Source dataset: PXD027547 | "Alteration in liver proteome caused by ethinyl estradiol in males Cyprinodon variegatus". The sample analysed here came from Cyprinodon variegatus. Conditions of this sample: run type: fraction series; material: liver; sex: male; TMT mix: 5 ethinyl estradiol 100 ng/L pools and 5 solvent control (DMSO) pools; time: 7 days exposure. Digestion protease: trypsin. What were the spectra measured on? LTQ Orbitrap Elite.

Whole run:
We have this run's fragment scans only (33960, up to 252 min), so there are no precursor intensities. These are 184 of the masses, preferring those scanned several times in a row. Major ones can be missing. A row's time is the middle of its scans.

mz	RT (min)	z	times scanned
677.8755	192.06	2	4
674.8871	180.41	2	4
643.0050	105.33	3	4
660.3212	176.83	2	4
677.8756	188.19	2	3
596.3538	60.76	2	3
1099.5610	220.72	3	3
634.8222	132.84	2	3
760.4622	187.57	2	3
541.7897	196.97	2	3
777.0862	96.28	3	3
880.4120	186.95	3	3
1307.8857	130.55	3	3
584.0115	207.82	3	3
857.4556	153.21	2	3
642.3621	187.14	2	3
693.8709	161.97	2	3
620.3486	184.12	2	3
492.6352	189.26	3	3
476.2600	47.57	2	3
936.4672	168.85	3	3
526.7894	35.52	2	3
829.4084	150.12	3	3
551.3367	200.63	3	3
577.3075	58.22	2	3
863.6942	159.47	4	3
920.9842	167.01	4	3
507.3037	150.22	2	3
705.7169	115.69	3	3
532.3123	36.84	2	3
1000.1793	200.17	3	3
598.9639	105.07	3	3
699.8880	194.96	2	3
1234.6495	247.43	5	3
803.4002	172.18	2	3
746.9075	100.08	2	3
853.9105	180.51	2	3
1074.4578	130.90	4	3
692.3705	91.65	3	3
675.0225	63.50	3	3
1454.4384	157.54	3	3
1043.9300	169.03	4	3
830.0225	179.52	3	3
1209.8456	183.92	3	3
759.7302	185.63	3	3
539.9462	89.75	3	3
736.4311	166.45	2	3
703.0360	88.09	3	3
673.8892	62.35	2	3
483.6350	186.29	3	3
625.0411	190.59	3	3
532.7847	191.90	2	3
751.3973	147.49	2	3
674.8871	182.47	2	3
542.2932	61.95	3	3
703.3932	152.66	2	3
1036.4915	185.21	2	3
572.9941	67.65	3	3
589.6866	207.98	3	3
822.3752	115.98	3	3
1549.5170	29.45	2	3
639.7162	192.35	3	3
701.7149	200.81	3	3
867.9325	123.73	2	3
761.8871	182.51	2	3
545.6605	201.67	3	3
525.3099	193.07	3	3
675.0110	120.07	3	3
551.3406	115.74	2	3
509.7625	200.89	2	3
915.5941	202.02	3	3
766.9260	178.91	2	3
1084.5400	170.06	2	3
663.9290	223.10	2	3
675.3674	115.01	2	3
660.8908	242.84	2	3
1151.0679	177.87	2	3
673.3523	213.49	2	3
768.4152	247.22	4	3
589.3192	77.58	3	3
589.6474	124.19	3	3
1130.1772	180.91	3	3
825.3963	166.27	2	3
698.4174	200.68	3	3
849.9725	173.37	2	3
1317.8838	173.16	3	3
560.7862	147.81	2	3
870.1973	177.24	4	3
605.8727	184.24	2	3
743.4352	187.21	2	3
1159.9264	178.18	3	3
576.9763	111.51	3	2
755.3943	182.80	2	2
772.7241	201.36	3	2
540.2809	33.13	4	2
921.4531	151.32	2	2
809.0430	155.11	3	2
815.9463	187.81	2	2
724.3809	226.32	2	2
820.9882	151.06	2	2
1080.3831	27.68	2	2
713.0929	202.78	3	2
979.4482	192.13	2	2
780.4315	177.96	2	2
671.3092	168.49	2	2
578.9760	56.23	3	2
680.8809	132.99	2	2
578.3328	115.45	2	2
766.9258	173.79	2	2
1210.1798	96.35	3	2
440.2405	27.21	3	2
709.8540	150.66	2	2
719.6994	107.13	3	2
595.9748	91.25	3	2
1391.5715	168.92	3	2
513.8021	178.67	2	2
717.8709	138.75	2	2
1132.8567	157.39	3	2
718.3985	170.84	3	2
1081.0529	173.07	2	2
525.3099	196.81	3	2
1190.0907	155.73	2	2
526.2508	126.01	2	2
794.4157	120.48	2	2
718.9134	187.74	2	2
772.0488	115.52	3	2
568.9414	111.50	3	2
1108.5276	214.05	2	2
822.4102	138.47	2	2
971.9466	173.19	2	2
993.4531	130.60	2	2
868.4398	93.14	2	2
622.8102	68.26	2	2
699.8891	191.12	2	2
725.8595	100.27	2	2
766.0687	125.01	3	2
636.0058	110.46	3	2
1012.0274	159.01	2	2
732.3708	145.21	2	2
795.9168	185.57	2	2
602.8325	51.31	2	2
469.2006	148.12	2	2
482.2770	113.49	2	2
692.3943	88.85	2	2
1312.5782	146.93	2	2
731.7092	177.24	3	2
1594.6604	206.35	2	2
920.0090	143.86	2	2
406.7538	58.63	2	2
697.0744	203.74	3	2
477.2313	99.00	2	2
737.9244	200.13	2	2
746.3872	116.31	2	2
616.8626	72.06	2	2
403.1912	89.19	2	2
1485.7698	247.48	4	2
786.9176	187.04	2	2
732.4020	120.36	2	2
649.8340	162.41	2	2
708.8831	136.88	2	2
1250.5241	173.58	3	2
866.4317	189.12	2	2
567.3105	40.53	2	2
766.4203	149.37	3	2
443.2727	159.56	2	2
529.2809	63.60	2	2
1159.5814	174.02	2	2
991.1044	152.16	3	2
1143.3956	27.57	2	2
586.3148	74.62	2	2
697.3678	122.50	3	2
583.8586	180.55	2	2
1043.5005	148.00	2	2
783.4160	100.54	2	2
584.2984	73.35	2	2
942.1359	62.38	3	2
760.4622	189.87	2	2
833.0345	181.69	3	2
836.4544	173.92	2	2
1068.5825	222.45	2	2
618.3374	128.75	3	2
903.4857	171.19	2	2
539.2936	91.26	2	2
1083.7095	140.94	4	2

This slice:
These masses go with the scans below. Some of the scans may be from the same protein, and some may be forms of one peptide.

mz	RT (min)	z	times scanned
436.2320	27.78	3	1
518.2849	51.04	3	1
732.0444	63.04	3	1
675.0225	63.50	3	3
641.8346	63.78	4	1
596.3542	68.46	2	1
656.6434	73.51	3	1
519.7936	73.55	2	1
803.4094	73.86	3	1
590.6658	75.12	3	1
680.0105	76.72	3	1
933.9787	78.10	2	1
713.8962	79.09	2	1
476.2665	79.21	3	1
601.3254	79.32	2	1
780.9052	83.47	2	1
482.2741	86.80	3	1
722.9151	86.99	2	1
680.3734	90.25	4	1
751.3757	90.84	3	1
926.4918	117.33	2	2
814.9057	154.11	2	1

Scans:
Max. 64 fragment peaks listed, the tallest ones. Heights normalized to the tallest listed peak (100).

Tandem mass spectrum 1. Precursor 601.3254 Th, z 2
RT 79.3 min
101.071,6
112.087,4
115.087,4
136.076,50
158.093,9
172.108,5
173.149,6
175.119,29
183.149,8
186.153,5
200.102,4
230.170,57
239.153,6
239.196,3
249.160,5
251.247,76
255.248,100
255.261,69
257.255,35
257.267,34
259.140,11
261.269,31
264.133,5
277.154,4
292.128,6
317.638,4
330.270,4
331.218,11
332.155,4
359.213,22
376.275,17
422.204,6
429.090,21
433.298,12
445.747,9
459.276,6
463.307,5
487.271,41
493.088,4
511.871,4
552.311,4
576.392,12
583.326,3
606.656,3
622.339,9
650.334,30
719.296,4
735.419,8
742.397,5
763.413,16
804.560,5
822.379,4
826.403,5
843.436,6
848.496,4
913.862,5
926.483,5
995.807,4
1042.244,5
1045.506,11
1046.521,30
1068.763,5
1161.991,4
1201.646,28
What it could be:
#1 (+229.16)-EQYLYTR [near certain, 98%]
Fragment assignments: 175.119 y1, 552.311 y4, 843.436 y6, 359.213 b1, 487.271 b2, 650.334 b3, 763.413 b4, 926.483 b5, 158.093 y1-NH3, 259.140 y2-NH3, 422.204 y3-NH3, 826.403 y6-NH3, 331.218 a1, 459.276 a2, 622.339 a3, 735.419 a4, 1201.646 precursor, 101.071 imm Q, 112.087 imm R-NH3, 136.076 imm Y, 230.170 whole tag

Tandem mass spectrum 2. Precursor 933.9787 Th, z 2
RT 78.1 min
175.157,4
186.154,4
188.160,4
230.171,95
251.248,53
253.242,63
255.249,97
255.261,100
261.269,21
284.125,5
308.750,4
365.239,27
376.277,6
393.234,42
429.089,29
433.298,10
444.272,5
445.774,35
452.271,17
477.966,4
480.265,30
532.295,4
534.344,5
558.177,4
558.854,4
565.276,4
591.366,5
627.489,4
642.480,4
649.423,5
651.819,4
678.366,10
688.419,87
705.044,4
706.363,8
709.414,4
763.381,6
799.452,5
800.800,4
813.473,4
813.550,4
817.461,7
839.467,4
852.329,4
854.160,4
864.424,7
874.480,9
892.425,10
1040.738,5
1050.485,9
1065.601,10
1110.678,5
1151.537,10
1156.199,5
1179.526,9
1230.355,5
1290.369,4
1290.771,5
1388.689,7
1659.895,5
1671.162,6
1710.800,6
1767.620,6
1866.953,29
What it could be:
#1 (+229.16)-YSPEGETGEPGTGK(+229.16) [near certain, 99%]
Fragment assignments: 376.277 y1, 433.298 y2, 534.344 y3, 591.366 y4, 688.419 y5, 817.461 y6, 874.480 y7, 393.234 b1, 480.265 b2, 706.363 b4, 763.381 b5, 892.425 b6, 1050.485 b8, 1179.526 b9, 799.452 y6-H2O, 365.239 a1, 452.271 a2, 678.366 a4, 864.424 a6, 1151.537 a9, 1866.953 precursor, 284.125 int(PEG), 230.171 whole tag

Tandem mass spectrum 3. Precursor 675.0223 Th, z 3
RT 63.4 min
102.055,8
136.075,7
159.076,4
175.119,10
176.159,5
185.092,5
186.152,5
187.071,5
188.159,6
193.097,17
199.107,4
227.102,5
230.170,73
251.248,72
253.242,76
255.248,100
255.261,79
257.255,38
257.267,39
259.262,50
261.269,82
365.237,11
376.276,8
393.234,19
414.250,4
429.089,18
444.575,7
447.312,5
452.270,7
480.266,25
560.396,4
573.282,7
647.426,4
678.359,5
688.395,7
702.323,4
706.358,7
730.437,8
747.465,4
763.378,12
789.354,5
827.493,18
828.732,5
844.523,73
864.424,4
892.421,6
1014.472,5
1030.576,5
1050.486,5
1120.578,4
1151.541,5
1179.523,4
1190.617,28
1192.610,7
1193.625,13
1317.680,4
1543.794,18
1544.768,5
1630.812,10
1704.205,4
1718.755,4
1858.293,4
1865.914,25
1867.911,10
Relative to scan 2, the neutral mass is about 156.10 Da heavier. The peaks in common include scan 2's b1, b2, b4, b5, b6, b8 and b9. Moved by the same mass: scan 2's y4 to 747.465 (y5 here), y5 to 844.523 (y6 here), y7 to 1030.576 (y8 here).
What it could be:
#1 (+229.16)-YSPEGETGEPGTGK(+229.16)R [near certain, 99%]
Fragment assignments: 175.119 y1, 747.465 y5, 844.523 y6, 1030.576 y8, 1317.680 y11, 1543.794 y13, 1630.812 y14, 393.234 b1, 480.266 b2, 706.358 b4, 763.378 b5, 892.421 b6, 1050.486 b8, 1179.523 b9, 730.437 y5-NH3, 827.493 y6-NH3, 414.250 y6-NH3 2+, 365.237 a1, 452.270 a2, 678.359 a4, 864.424 a6, 1151.541 a9, 102.055 imm E, 136.075 imm Y, 230.170 whole tag

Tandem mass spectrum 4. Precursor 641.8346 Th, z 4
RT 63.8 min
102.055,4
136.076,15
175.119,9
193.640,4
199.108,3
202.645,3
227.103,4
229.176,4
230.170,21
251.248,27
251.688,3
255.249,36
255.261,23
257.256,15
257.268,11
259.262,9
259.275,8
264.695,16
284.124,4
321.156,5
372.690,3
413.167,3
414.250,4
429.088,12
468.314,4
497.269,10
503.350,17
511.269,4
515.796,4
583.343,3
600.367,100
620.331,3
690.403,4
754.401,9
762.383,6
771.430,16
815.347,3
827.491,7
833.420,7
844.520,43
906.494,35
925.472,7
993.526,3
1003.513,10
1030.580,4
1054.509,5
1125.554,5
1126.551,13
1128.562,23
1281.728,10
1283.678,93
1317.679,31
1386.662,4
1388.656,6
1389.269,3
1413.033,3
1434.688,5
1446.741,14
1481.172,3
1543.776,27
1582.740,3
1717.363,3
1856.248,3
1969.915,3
Against scan 3, the neutral mass is about 541.26 Da heavier. The peaks in common include scan 3's y1, y6, y8, y11 and y13.
What it could be:
#1 (+229.16)-RVN(+0.98)GNYSPEGETGEPGTGK(+229.16)R [very likely, 90%]
Fragment assignments: 175.119 y1, 844.520 y6, 1030.580 y8, 515.796 y8 2+, 1317.679 y11, 1446.741 y12, 1543.776 y13, 193.640 b1 2+, 600.367 b3, 771.430 b5, 511.269 b7 2+, 827.491 y6-NH3, 414.250 y6-NH3 2+, 468.314 b2-NH3, 583.343 b3-NH3, 754.401 b5-NH3, 1003.513 b7-H2O, 284.124 int(PEG), 413.167 int(PEGE), 102.055 imm E, 136.076 imm Y, 230.170 whole tag

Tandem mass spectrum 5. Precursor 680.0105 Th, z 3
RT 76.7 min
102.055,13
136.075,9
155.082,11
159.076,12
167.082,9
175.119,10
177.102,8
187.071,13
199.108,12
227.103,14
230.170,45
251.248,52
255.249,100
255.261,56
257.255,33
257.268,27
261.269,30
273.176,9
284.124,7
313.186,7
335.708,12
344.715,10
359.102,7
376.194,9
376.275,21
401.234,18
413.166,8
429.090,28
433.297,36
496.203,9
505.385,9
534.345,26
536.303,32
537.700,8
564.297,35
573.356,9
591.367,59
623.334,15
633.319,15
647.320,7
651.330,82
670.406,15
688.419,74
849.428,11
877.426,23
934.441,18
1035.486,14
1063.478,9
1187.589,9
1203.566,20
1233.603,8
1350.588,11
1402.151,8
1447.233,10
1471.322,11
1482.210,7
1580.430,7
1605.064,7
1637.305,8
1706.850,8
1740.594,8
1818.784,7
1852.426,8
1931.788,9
Compared with scan 2, the neutral mass is about 171.07 Da heavier. The peaks in common include that scan's y1, y2, y3, y4 and y5. Shifted by that mass: that scan's b1 to 564.297 (b3 here), b2 to 651.330 (b4 here), b4 to 877.426 (b6 here), b5 to 934.441 (b7 here), b6 to 1063.478 (b8 here).
What it could be:
#1 (+229.16)-GNYSPEGETGEPGTGK(+229.16) [near certain, 99%]
Fragment assignments: 376.275 y1, 433.297 y2, 534.345 y3, 591.367 y4, 688.419 y5, 344.715 y5 2+, 401.234 b2, 564.297 b3, 651.330 b4, 877.426 b6, 934.441 b7, 1063.478 b8, 1350.588 b11, 573.356 y4-H2O, 670.406 y5-H2O, 335.708 y5-H2O 2+, 633.319 b4-H2O, 536.303 a3, 623.334 a4, 849.428 a6, 155.082 int(PG), 159.076 int(TG), 187.071 int(EG), 199.108 int(PE-CO), 227.103 int(PE), 284.124 int(PEG), 413.166 int(PEGE), 102.055 imm E, 136.075 imm Y, 230.170 whole tag

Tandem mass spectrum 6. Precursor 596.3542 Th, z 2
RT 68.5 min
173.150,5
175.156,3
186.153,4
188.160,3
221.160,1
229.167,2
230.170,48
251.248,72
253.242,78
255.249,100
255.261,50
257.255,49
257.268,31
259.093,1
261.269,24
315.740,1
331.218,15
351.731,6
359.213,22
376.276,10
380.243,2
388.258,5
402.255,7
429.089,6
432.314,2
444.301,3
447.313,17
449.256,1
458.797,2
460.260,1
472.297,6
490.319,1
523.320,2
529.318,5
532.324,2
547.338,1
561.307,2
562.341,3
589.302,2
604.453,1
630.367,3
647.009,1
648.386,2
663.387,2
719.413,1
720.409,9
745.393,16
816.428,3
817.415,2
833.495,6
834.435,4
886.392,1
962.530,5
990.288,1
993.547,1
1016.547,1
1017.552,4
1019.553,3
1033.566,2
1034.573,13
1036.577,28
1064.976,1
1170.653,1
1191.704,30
What it could be:
#1 (+229.16)-EIGTDAK(+229.16) [near certain, 98%]
Fragment assignments: 376.276 y1, 447.313 y2, 562.341 y3, 663.387 y4, 720.409 y5, 833.495 y6, 359.213 b1, 472.297 b2, 529.318 b3, 630.367 b4, 745.393 b5, 816.428 b6, 331.218 a1, 444.301 a2, 1191.704 precursor, 230.170 whole tag

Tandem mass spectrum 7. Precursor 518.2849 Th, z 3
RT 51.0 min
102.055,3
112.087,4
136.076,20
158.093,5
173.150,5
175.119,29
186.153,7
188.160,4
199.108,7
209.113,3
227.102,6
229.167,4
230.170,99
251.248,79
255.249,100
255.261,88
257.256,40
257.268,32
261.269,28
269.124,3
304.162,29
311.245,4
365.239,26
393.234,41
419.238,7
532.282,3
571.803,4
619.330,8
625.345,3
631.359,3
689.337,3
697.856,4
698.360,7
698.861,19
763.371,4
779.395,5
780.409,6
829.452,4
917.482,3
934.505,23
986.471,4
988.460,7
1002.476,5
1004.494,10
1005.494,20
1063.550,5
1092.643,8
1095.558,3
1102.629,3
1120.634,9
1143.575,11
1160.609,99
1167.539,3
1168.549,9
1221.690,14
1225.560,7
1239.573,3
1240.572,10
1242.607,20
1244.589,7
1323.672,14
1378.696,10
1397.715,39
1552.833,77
What it could be:
#1 (+229.16)-YPEGSK(+229.16)EER [near certain, 99%]
Fragment assignments: 175.119 y1, 304.162 y2, 934.505 y6, 1063.550 y7, 532.282 y7 2+, 1160.609 y8, 393.234 b1, 619.330 b3, 763.371 b5, 1120.634 b6, 625.345 b7 2+, 158.093 y1-NH3, 917.482 y6-NH3, 1143.575 y8-NH3, 571.803 y8-H2O 2+, 1102.629 b6-H2O, 365.239 a1, 1092.643 a6, 1552.833 precursor, 631.359 int(EGSK(+229.16)), 102.055 imm E, 112.087 imm R-NH3, 136.076 imm Y, 230.170 whole tag

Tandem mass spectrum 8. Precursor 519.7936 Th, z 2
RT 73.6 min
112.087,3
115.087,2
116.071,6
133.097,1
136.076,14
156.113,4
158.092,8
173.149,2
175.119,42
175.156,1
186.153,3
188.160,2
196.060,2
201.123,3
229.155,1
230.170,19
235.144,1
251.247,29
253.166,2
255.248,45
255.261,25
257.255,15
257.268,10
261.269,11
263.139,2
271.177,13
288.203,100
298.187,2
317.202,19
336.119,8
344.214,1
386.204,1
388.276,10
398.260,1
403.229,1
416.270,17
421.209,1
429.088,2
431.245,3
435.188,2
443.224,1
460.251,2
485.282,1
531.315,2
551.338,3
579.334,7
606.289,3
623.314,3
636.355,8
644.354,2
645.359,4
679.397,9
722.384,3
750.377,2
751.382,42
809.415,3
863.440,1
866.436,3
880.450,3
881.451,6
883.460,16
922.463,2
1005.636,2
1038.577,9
What it could be:
#1 (+229.16)-SVYGDIR [near certain, 99%]
Fragment assignments: 175.119 y1, 288.203 y2, 403.229 y3, 460.251 y4, 623.314 y5, 722.384 y6, 317.202 b1, 416.270 b2, 579.334 b3, 636.355 b4, 751.382 b5, 158.092 y1-NH3, 271.177 y2-NH3, 386.204 y3-NH3, 443.224 y4-NH3, 606.289 y5-NH3, 398.260 b2-H2O, 388.276 a2, 551.338 a3, 1038.577 precursor, 235.144 int(VY-CO), 263.139 int(VY), 336.119 int(YGD), 435.188 int(VYGD), 112.087 imm R-NH3, 136.076 imm Y, 230.170 whole tag

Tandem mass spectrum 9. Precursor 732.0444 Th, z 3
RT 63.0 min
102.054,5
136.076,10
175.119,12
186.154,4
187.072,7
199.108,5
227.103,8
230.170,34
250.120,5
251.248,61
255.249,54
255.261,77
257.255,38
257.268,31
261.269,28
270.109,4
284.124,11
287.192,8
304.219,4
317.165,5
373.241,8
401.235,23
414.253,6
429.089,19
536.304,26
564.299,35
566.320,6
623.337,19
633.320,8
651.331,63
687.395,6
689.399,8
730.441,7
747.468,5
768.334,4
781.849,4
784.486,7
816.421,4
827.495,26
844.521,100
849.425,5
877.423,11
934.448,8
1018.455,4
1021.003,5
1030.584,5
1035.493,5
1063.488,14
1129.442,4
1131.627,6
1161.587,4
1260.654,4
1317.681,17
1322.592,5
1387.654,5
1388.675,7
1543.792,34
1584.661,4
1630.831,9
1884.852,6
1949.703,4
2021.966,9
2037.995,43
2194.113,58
Relative to scan 5, this peptide measures about 156.10 Da heavier. The peaks in common include that scan's b2, b3, b4, b6, b7 and b8. Moved by the same mass: that scan's y4 to 747.468 (y5 here), y5 to 844.521 (y6 here).
What it could be:
#1 (+229.16)-GNYSPEGETGEPGTGK(+229.16)R [near certain, 99%]
Fragment assignments: 175.119 y1, 747.468 y5, 844.521 y6, 1030.584 y8, 1131.627 y9, 566.320 y9 2+, 1543.792 y13, 1630.831 y14, 287.192 b1, 401.235 b2, 564.299 b3, 651.331 b4, 877.423 b6, 934.448 b7, 1063.488 b8, 730.441 y5-NH3, 827.495 y6-NH3, 414.253 y6-NH3 2+, 633.320 b4-H2O, 373.241 a2, 536.304 a3, 623.337 a4, 849.425 a6, 1035.493 a8, 2194.113 precursor, 187.072 int(EG), 199.108 int(PE-CO), 227.103 int(PE), 284.124 int(PEG), 102.054 imm E, 136.076 imm Y, 230.170 whole tag

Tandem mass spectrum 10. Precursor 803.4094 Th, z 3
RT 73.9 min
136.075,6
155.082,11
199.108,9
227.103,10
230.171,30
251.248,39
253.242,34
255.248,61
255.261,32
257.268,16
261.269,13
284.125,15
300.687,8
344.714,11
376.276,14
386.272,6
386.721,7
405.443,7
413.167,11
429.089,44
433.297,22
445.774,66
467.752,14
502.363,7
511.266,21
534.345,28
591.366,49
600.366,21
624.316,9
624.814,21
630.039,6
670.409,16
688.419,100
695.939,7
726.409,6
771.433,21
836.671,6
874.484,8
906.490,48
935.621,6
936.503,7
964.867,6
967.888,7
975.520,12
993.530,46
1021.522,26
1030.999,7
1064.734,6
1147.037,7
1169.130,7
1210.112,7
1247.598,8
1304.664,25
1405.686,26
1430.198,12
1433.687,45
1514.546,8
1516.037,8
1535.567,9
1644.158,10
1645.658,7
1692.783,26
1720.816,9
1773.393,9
Against scan 4, this peptide measures about 156.10 Da lighter. Recurring here: that scan's b3, b5 and b7 2+. Moved by the same mass: scan 4's y6 to 688.419 (y5 here), y8 to 874.484 (y7 here).
What it could be:
#1 (+229.16)-RVN(+0.98)GNYSPEGETGEPGTGK(+229.16) [near certain, 98%]
Fragment assignments: 376.276 y1, 433.297 y2, 534.345 y3, 591.366 y4, 688.419 y5, 344.714 y5 2+, 874.484 y7, 386.272 b1, 600.366 b3, 300.687 b3 2+, 771.433 b5, 467.752 b6 2+, 1021.522 b7, 511.266 b7 2+, 624.316 b9 2+, 1433.687 b11, 670.409 y5-H2O, 993.530 a7, 1405.686 a11, 284.125 int(PEG), 413.167 int(PEGE), 136.075 imm Y, 230.171 whole tag

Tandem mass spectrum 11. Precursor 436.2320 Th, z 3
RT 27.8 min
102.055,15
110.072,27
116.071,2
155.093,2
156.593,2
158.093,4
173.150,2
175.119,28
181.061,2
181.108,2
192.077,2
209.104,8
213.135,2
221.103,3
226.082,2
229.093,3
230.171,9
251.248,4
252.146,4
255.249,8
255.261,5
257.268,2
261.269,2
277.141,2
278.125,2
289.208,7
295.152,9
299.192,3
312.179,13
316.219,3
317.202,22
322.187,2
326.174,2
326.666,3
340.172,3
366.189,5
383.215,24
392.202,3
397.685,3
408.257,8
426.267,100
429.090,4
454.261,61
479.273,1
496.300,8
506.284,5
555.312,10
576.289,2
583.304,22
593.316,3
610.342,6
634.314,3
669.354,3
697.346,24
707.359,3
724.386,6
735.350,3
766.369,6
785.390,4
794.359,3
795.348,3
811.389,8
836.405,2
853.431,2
What it could be:
#1 (+229.16)-SHENNLAHR [near certain, 99%]
Fragment assignments: 175.119 y1, 312.179 y2, 156.593 y2 2+, 383.215 y3, 496.300 y4, 610.342 y5, 724.386 y6, 853.431 y7, 317.202 b1, 454.261 b2, 583.304 b3, 697.346 b4, 811.389 b5, 158.093 y1-NH3, 295.152 y2-NH3, 366.189 y3-NH3, 479.273 y4-NH3, 593.316 y5-NH3, 707.359 y6-NH3, 836.405 y7-NH3, 340.172 b4-H2O 2+, 794.359 b5-NH3, 397.685 b5-NH3 2+, 289.208 a1, 426.267 a2, 555.312 a3, 669.354 a4, 181.108 int(AH-CO), 209.104 int(AH), 229.093 int(NN), 322.187 int(LAH), 102.055 imm E, 110.072 imm H, 230.171 whole tag

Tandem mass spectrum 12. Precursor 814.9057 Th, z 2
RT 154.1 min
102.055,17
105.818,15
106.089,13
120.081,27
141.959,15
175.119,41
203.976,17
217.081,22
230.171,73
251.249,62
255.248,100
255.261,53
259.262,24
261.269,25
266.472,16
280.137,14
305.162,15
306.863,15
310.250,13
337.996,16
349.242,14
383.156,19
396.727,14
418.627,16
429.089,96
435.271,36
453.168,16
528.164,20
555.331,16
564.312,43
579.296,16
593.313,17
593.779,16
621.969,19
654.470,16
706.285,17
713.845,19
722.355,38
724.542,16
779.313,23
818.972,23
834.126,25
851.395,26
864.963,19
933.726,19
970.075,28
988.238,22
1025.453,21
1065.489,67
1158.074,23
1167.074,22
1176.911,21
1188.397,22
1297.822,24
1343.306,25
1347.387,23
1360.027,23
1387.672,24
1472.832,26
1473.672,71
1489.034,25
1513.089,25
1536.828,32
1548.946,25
What it could be:
#1 (+229.16)-FTDEEVDELFR [near certain, 99%]
Fragment assignments: 175.119 y1, 435.271 y3, 564.312 y4, 593.313 b3, 722.355 b4, 851.395 b5, 1065.489 b7, 305.162 y2-NH3, 349.242 a1, 102.055 imm E, 120.081 imm F, 230.171 whole tag

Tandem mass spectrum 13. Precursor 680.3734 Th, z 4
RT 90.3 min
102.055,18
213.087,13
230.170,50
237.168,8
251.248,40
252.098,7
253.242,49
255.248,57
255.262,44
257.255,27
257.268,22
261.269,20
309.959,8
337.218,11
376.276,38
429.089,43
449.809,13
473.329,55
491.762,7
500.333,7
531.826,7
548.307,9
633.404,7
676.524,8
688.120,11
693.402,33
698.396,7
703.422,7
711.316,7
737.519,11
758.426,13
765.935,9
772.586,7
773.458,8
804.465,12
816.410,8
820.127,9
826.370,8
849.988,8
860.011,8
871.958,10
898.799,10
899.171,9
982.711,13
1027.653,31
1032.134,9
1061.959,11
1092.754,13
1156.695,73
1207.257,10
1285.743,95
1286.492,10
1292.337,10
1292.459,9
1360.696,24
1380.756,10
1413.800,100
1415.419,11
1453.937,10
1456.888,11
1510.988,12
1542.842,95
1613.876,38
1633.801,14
What it could be:
#1 (+229.16)-K(+229.16)EPLTEEQEAETATETPK(+229.16) [near certain, 99%]
Fragment assignments: 376.276 y1, 473.329 y2, 237.168 y2 2+, 703.422 y4, 804.465 y5, 1027.653 b5, 1156.695 b6, 1285.743 b7, 1413.800 b8, 1542.842 b9, 1613.876 b10, 871.958 b11 2+, 698.396 b8-H2O 2+, 102.055 imm E, 230.170 whole tag

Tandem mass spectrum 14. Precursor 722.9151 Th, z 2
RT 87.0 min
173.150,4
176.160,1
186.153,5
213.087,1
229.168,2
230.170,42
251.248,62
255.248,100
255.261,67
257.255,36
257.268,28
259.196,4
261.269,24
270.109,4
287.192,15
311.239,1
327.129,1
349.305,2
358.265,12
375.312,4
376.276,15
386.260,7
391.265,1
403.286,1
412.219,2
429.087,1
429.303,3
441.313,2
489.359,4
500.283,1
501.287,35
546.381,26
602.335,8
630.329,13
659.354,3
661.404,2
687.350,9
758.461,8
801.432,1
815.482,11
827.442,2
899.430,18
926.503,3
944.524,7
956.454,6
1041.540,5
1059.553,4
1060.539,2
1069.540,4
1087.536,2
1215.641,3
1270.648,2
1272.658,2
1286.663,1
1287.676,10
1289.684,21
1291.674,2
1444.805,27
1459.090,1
What it could be:
#1 (+229.16)-GVDEGPDGLK(+229.16) [very likely, 90%]
Fragment assignments: 376.276 y1, 489.359 y2, 546.381 y3, 661.404 y4, 758.461 y5, 815.482 y6, 944.524 y7, 1059.553 y8, 287.192 b1, 386.260 b2, 501.287 b3, 630.329 b4, 687.350 b5, 899.430 b7, 956.454 b8, 1069.540 b9, 1041.540 y8-H2O, 259.196 a1, 358.265 a2, 602.335 a4, 659.354 a5, 1444.805 precursor, 270.109 int(GPD), 327.129 int(GPDG), 230.170 whole tag

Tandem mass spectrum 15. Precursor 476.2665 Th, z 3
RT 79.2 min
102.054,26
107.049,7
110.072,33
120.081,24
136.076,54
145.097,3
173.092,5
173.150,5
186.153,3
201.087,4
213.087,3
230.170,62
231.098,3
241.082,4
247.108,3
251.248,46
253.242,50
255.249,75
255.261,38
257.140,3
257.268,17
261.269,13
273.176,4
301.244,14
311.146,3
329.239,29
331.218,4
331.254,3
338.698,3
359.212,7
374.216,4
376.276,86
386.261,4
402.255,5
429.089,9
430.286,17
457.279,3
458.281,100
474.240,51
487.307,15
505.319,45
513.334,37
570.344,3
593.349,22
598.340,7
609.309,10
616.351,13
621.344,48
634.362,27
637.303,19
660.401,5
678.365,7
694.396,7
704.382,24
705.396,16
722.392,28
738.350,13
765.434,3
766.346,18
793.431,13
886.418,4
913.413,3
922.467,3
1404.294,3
What it could be:
#1 (+229.16)-VEYTAEEK(+229.16) [near certain, 99%]
Fragment assignments: 376.276 y1, 505.319 y2, 634.362 y3, 705.396 y4, 329.239 b1, 458.281 b2, 621.344 b3, 722.392 b4, 793.431 b5, 922.467 b6, 487.307 y2-H2O, 616.351 y3-H2O, 704.382 b4-H2O, 301.244 a1, 430.286 a2, 593.349 a3, 694.396 a4, 765.434 a5, 145.097 int(TA-CO), 173.092 int(TA), 201.087 int(AE), 102.054 imm E, 136.076 imm Y, 230.170 whole tag

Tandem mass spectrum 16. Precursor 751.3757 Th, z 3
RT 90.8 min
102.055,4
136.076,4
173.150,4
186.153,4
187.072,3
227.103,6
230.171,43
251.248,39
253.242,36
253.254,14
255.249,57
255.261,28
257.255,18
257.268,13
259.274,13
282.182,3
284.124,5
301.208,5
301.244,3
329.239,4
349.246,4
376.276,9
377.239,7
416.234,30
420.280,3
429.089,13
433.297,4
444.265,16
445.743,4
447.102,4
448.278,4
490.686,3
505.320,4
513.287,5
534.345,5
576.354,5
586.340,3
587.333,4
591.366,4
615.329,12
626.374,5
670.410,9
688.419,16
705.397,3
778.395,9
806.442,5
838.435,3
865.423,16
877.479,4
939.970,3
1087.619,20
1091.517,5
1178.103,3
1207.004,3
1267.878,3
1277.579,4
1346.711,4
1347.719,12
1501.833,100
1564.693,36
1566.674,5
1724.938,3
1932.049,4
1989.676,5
Relative to scan 10, the neutral mass is about 156.10 Da lighter. Recurring here: that scan's y1, y2, y3, y4 and y5. Moved by the same mass: scan 10's b3 to 444.265 (b2 here), b5 to 615.329 (b4 here), b7 to 865.423 (b6 here), b11 to 1277.579 (b10 here).
What it could be:
#1 (+229.16)-VN(+0.98)GNYSPEGETGEPGTGK(+229.16) [near certain, 99%]
Fragment assignments: 376.276 y1, 433.297 y2, 534.345 y3, 591.366 y4, 688.419 y5, 329.239 b1, 444.265 b2, 615.329 b4, 778.395 b5, 865.423 b6, 1091.517 b8, 1277.579 b10, 1564.693 b13, 670.410 y5-H2O, 301.244 a1, 587.333 a4, 284.124 int(PEG), 102.055 imm E, 136.076 imm Y, 230.171 whole tag

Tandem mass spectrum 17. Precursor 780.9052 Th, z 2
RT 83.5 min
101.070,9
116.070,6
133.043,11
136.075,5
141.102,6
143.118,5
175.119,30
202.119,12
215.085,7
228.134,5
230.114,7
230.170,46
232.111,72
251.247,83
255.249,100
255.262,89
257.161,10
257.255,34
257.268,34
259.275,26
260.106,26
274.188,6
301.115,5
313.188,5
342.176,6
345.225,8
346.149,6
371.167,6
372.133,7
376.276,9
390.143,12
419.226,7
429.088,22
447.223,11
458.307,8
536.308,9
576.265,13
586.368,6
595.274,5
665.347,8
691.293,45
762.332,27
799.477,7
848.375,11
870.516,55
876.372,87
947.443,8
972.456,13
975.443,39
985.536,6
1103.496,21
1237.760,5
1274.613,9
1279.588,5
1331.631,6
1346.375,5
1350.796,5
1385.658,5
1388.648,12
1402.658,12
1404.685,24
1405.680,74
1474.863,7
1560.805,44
What it could be:
#1 (+229.16)-GC(+57.02)EDANVQLAVR [near certain, 99%]
Fragment assignments: 175.119 y1, 274.188 y2, 345.225 y3, 458.307 y4, 586.368 y5, 799.477 y7, 870.516 y8, 985.536 y9, 1274.613 y11, 447.223 b2, 576.265 b3, 691.293 b4, 762.332 b5, 876.372 b6, 975.443 b7, 1103.496 b8, 257.161 y2-NH3, 419.226 a2, 848.375 a6, 947.443 a7, 1560.805 precursor, 301.115 int(DAN), 313.188 int(QLA), 342.176 int(NVQ), 101.070 imm Q, 133.043 imm C(cam), 230.170 whole tag

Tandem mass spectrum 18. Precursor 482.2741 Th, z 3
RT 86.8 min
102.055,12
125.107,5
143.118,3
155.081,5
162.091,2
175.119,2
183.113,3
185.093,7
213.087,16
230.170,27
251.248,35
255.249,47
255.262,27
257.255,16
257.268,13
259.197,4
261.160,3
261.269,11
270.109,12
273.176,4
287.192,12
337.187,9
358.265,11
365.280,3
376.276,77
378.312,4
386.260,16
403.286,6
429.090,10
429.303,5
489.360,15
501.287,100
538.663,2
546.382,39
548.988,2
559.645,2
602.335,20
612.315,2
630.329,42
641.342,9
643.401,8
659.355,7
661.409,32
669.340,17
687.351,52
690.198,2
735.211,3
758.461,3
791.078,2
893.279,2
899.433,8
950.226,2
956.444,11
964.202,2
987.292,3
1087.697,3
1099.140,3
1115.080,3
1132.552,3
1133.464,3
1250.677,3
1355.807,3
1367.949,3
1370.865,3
Same neutral mass as scan 14, at another charge and at about the same time. Recurring here: that scan's b5, b7, b8, y1, y2, y3, y4 and y5.
What it could be:
#1 (+229.16)-GVDEGPDGLK(+229.16) [near certain, 99%]
Fragment assignments: 376.276 y1, 489.360 y2, 546.382 y3, 661.409 y4, 758.461 y5, 287.192 b1, 386.260 b2, 501.287 b3, 630.329 b4, 687.351 b5, 899.433 b7, 956.444 b8, 643.401 y4-H2O, 612.315 b4-H2O, 669.340 b5-H2O, 259.197 a1, 358.265 a2, 602.335 a4, 659.355 a5, 155.081 int(GP), 185.093 int(PD-CO), 213.087 int(PD), 270.109 int(GPD), 102.055 imm E, 230.170 whole tag

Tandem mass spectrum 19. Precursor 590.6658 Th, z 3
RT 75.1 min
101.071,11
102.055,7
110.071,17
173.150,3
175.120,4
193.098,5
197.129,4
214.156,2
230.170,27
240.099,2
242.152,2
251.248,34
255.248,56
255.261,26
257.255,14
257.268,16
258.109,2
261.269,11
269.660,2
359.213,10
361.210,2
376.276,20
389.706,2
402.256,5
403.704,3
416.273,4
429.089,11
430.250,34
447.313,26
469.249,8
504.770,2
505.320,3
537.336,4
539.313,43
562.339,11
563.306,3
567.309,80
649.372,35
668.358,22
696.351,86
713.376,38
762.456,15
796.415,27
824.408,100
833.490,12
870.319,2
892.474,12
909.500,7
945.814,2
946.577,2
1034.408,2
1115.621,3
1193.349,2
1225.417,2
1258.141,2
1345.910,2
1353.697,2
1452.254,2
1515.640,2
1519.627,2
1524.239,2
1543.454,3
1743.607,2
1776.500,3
What it could be:
#1 (+229.16)-EAHEQLAISDAK(+229.16) [near certain, 99%]
Fragment assignments: 376.276 y1, 447.313 y2, 562.339 y3, 649.372 y4, 762.456 y5, 833.490 y6, 946.577 y7, 359.213 b1, 430.250 b2, 567.309 b3, 696.351 b4, 824.408 b5, 469.249 b6 2+, 504.770 b7 2+, 403.704 b5-H2O 2+, 402.256 a2, 539.313 a3, 668.358 a4, 796.415 a5, 214.156 int(QL-CO), 240.099 int(EQ-H2O), 242.152 int(QL), 258.109 int(EQ), 101.071 imm Q, 102.055 imm E, 110.071 imm H, 230.170 whole tag

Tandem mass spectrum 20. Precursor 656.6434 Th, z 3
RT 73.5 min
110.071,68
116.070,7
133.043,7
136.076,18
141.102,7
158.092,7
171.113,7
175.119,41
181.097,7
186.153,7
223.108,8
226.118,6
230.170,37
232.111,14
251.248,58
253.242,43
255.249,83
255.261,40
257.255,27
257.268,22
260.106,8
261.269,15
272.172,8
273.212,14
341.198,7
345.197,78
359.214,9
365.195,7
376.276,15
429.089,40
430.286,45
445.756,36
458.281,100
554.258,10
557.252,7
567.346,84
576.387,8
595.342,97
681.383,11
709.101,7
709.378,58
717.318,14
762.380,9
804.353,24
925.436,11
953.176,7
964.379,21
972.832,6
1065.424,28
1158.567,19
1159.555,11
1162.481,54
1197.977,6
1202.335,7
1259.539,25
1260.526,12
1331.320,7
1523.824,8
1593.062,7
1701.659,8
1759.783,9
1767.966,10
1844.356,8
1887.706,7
What it could be:
#1 (+229.16)-DLHNPPTC(+57.02)SYSYER [near certain, 99%]
Fragment assignments: 175.119 y1, 554.258 y4, 717.318 y5, 804.353 y6, 964.379 y7, 1065.424 y8, 1162.481 y9, 1259.539 y10, 345.197 b1, 458.281 b2, 595.342 b3, 709.378 b4, 158.092 y1-NH3, 430.286 a2, 567.346 a3, 681.383 a4, 365.195 int(LHN), 110.071 imm H, 133.043 imm C(cam), 136.076 imm Y, 230.170 whole tag

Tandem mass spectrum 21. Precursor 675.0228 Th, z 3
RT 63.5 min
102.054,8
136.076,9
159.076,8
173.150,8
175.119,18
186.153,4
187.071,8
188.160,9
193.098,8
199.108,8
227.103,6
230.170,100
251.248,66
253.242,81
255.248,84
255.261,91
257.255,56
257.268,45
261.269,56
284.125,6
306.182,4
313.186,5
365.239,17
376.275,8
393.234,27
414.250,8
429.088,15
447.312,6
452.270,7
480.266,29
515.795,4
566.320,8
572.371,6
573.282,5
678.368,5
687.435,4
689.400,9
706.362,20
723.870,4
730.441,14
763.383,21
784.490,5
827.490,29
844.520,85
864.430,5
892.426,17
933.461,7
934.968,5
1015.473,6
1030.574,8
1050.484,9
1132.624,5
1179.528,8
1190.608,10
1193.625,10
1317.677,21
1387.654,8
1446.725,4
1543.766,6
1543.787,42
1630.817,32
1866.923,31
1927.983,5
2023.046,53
Same precursor as scan 3 and at about the same time. The peaks in common include scan 3's b8, b9, y1, y6, y8, y11, y13 and y14.
What it could be:
#1 (+229.16)-YSPEGETGEPGTGK(+229.16)R [near certain, 99%]
Fragment assignments: 175.119 y1, 844.520 y6, 1030.574 y8, 515.795 y8 2+, 566.320 y9 2+, 1317.677 y11, 1446.725 y12, 723.870 y12 2+, 1543.787 y13, 1630.817 y14, 393.234 b1, 480.266 b2, 706.362 b4, 763.383 b5, 892.426 b6, 1050.484 b8, 1179.528 b9, 572.371 y3-NH3, 730.441 y5-NH3, 827.490 y6-NH3, 414.250 y6-NH3 2+, 365.239 a1, 452.270 a2, 678.368 a4, 864.430 a6, 2023.046 precursor, 284.125 int(PEG), 102.054 imm E, 136.076 imm Y, 230.170 whole tag

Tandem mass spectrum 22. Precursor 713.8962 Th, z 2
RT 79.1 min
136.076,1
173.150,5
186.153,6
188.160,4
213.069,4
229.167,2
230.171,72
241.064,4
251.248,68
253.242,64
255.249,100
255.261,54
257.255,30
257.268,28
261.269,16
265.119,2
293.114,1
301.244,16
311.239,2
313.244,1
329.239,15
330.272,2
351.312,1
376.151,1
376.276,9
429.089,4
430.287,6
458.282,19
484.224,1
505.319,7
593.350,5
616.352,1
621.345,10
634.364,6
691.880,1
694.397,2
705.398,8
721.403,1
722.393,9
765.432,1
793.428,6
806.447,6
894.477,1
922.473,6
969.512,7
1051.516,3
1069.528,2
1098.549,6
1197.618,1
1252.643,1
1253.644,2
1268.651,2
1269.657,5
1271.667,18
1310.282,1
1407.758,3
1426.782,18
The same neutral mass as scan 15, in a different charge state and at about the same time. Recurring here: scan 15's b3, b4, b5, b6, y1, y2, y3 and y4.
What it could be:
#1 (+229.16)-VEYTAEEK(+229.16) [near certain, 99%]
Fragment assignments: 376.276 y1, 505.319 y2, 634.364 y3, 705.398 y4, 806.447 y5, 969.512 y6, 1098.549 y7, 329.239 b1, 458.282 b2, 621.345 b3, 722.393 b4, 793.428 b5, 922.473 b6, 1051.516 b7, 616.352 y3-H2O, 301.244 a1, 430.287 a2, 593.350 a3, 694.397 a4, 765.432 a5, 894.477 a6, 1426.782 precursor, 136.076 imm Y, 230.171 whole tag

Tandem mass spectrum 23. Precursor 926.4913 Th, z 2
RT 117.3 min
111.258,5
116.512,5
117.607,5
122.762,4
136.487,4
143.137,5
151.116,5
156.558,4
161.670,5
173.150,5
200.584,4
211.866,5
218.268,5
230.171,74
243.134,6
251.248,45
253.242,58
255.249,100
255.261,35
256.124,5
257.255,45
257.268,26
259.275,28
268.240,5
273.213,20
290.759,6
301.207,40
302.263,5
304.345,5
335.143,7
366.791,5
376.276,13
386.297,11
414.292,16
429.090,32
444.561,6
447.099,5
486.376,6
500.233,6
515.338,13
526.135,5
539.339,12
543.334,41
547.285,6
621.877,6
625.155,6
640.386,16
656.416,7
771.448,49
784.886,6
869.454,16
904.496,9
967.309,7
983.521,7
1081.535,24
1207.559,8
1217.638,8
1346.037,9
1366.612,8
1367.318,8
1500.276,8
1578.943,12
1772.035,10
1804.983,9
What it could be:
#1 (+229.16)-ALELDPDNDTYK(+229.16) [near certain, 99%]
Fragment assignments: 376.276 y1, 539.339 y2, 640.386 y3, 869.454 y5, 1081.535 y7, 301.207 b1, 414.292 b2, 543.334 b3, 656.416 b4, 771.448 b5, 983.521 b7, 273.213 a1, 386.297 a2, 515.338 a3, 230.171 whole tag

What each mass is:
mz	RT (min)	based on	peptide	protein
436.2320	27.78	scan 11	(+229.16)-SHENNLAHR	protein-glutamine gamma-glutamyltransferase (A0A3Q2CZ39)
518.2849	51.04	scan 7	(+229.16)-YPEGSK(+229.16)EER	protein-glutamine gamma-glutamyltransferase (A0A3Q2CZ39)
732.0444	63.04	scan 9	(+229.16)-GNYSPEGETGEPGTGK(+229.16)R	Phenylalanine-4-hydroxylase (A0A3Q2D4E9)
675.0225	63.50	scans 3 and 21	(+229.16)-YSPEGETGEPGTGK(+229.16)R	Phenylalanine-4-hydroxylase (A0A3Q2D4E9)
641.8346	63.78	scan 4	(+229.16)-RVN(+0.98)GNYSPEGETGEPGTGK(+229.16)R	Phenylalanine-4-hydroxylase (A0A3Q2D4E9)
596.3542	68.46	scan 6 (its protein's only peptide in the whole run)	(+229.16)-EIGTDAK(+229.16)	Endoplasmic reticulum transmembrane protein (A0A3Q2CSF8) (rests on one peptide)
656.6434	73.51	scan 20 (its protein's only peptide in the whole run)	(+229.16)-DLHNPPTC(+57.02)SYSYER	Kynurenine/alpha-aminoadipate aminotransferase, mitochondrial (A0A3Q2FW11) (rests on one peptide)
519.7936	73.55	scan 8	(+229.16)-SVYGDIR	protein-glutamine gamma-glutamyltransferase (A0A3Q2CZ39)
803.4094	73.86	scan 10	(+229.16)-RVN(+0.98)GNYSPEGETGEPGTGK(+229.16)	Phenylalanine-4-hydroxylase (A0A3Q2D4E9)
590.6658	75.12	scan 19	(+229.16)-EAHEQLAISDAK(+229.16)	Nucleolar protein 58 (A0A3Q2CV37)
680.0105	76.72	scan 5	(+229.16)-GNYSPEGETGEPGTGK(+229.16)	Phenylalanine-4-hydroxylase (A0A3Q2D4E9)
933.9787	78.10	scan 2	(+229.16)-YSPEGETGEPGTGK(+229.16)	Phenylalanine-4-hydroxylase (A0A3Q2D4E9)
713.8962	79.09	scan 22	(+229.16)-VEYTAEEK(+229.16)	Phenylalanine-4-hydroxylase (A0A3Q2D4E9)
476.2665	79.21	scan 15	(+229.16)-VEYTAEEK(+229.16)	Phenylalanine-4-hydroxylase (A0A3Q2D4E9)
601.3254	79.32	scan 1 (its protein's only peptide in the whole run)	(+229.16)-EQYLYTR	AFG3-like AAA ATPase 2 (A0A3Q2E1T7) (rests on one peptide)
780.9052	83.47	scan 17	(+229.16)-GC(+57.02)EDANVQLAVR	protein-glutamine gamma-glutamyltransferase (A0A3Q2CZ39)
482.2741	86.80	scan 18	(+229.16)-GVDEGPDGLK(+229.16)	Glycerol-3-phosphate dehydrogenase [NAD(+)] (A0A3Q2EBD1)
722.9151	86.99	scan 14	(+229.16)-GVDEGPDGLK(+229.16)	Glycerol-3-phosphate dehydrogenase [NAD(+)] (A0A3Q2EBD1)
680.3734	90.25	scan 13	(+229.16)-K(+229.16)EPLTEEQEAETATETPK(+229.16)	Nucleolar protein 58 (A0A3Q2CV37)
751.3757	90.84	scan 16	(+229.16)-VN(+0.98)GNYSPEGETGEPGTGK(+229.16)	Phenylalanine-4-hydroxylase (A0A3Q2D4E9)
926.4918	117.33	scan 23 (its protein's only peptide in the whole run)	(+229.16)-ALELDPDNDTYK(+229.16)	Small glutamine-rich tetratricopeptide repeat-containing protein alpha (A0A3Q2CMU7) (rests on one peptide)
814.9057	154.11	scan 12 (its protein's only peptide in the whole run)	(+229.16)-FTDEEVDELFR	Myosin, light chain 9a, regulatory (A0A3Q2E5A2) (rests on one peptide)

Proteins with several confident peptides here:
- Scans 2, 3, 4, 5, 9, 10, 15, 16, 21 and 22: 8 peptides of Phenylalanine-4-hydroxylase (A0A3Q2D4E9). These scans cover residues 25-44 and 202-209 of its 477 residues.
- Scans 7, 8, 11 and 17: 4 peptides of protein-glutamine gamma-glutamyltransferase (A0A3Q2CZ39). These scans cover residues 15-23, 423-429, 438-446 and 494-505 of its 692 residues.
- Scans 13 and 19: 2 peptides of Nucleolar protein 58 (A0A3Q2CV37). These scans cover residues 83-94 and 470-487 of its 536 residues.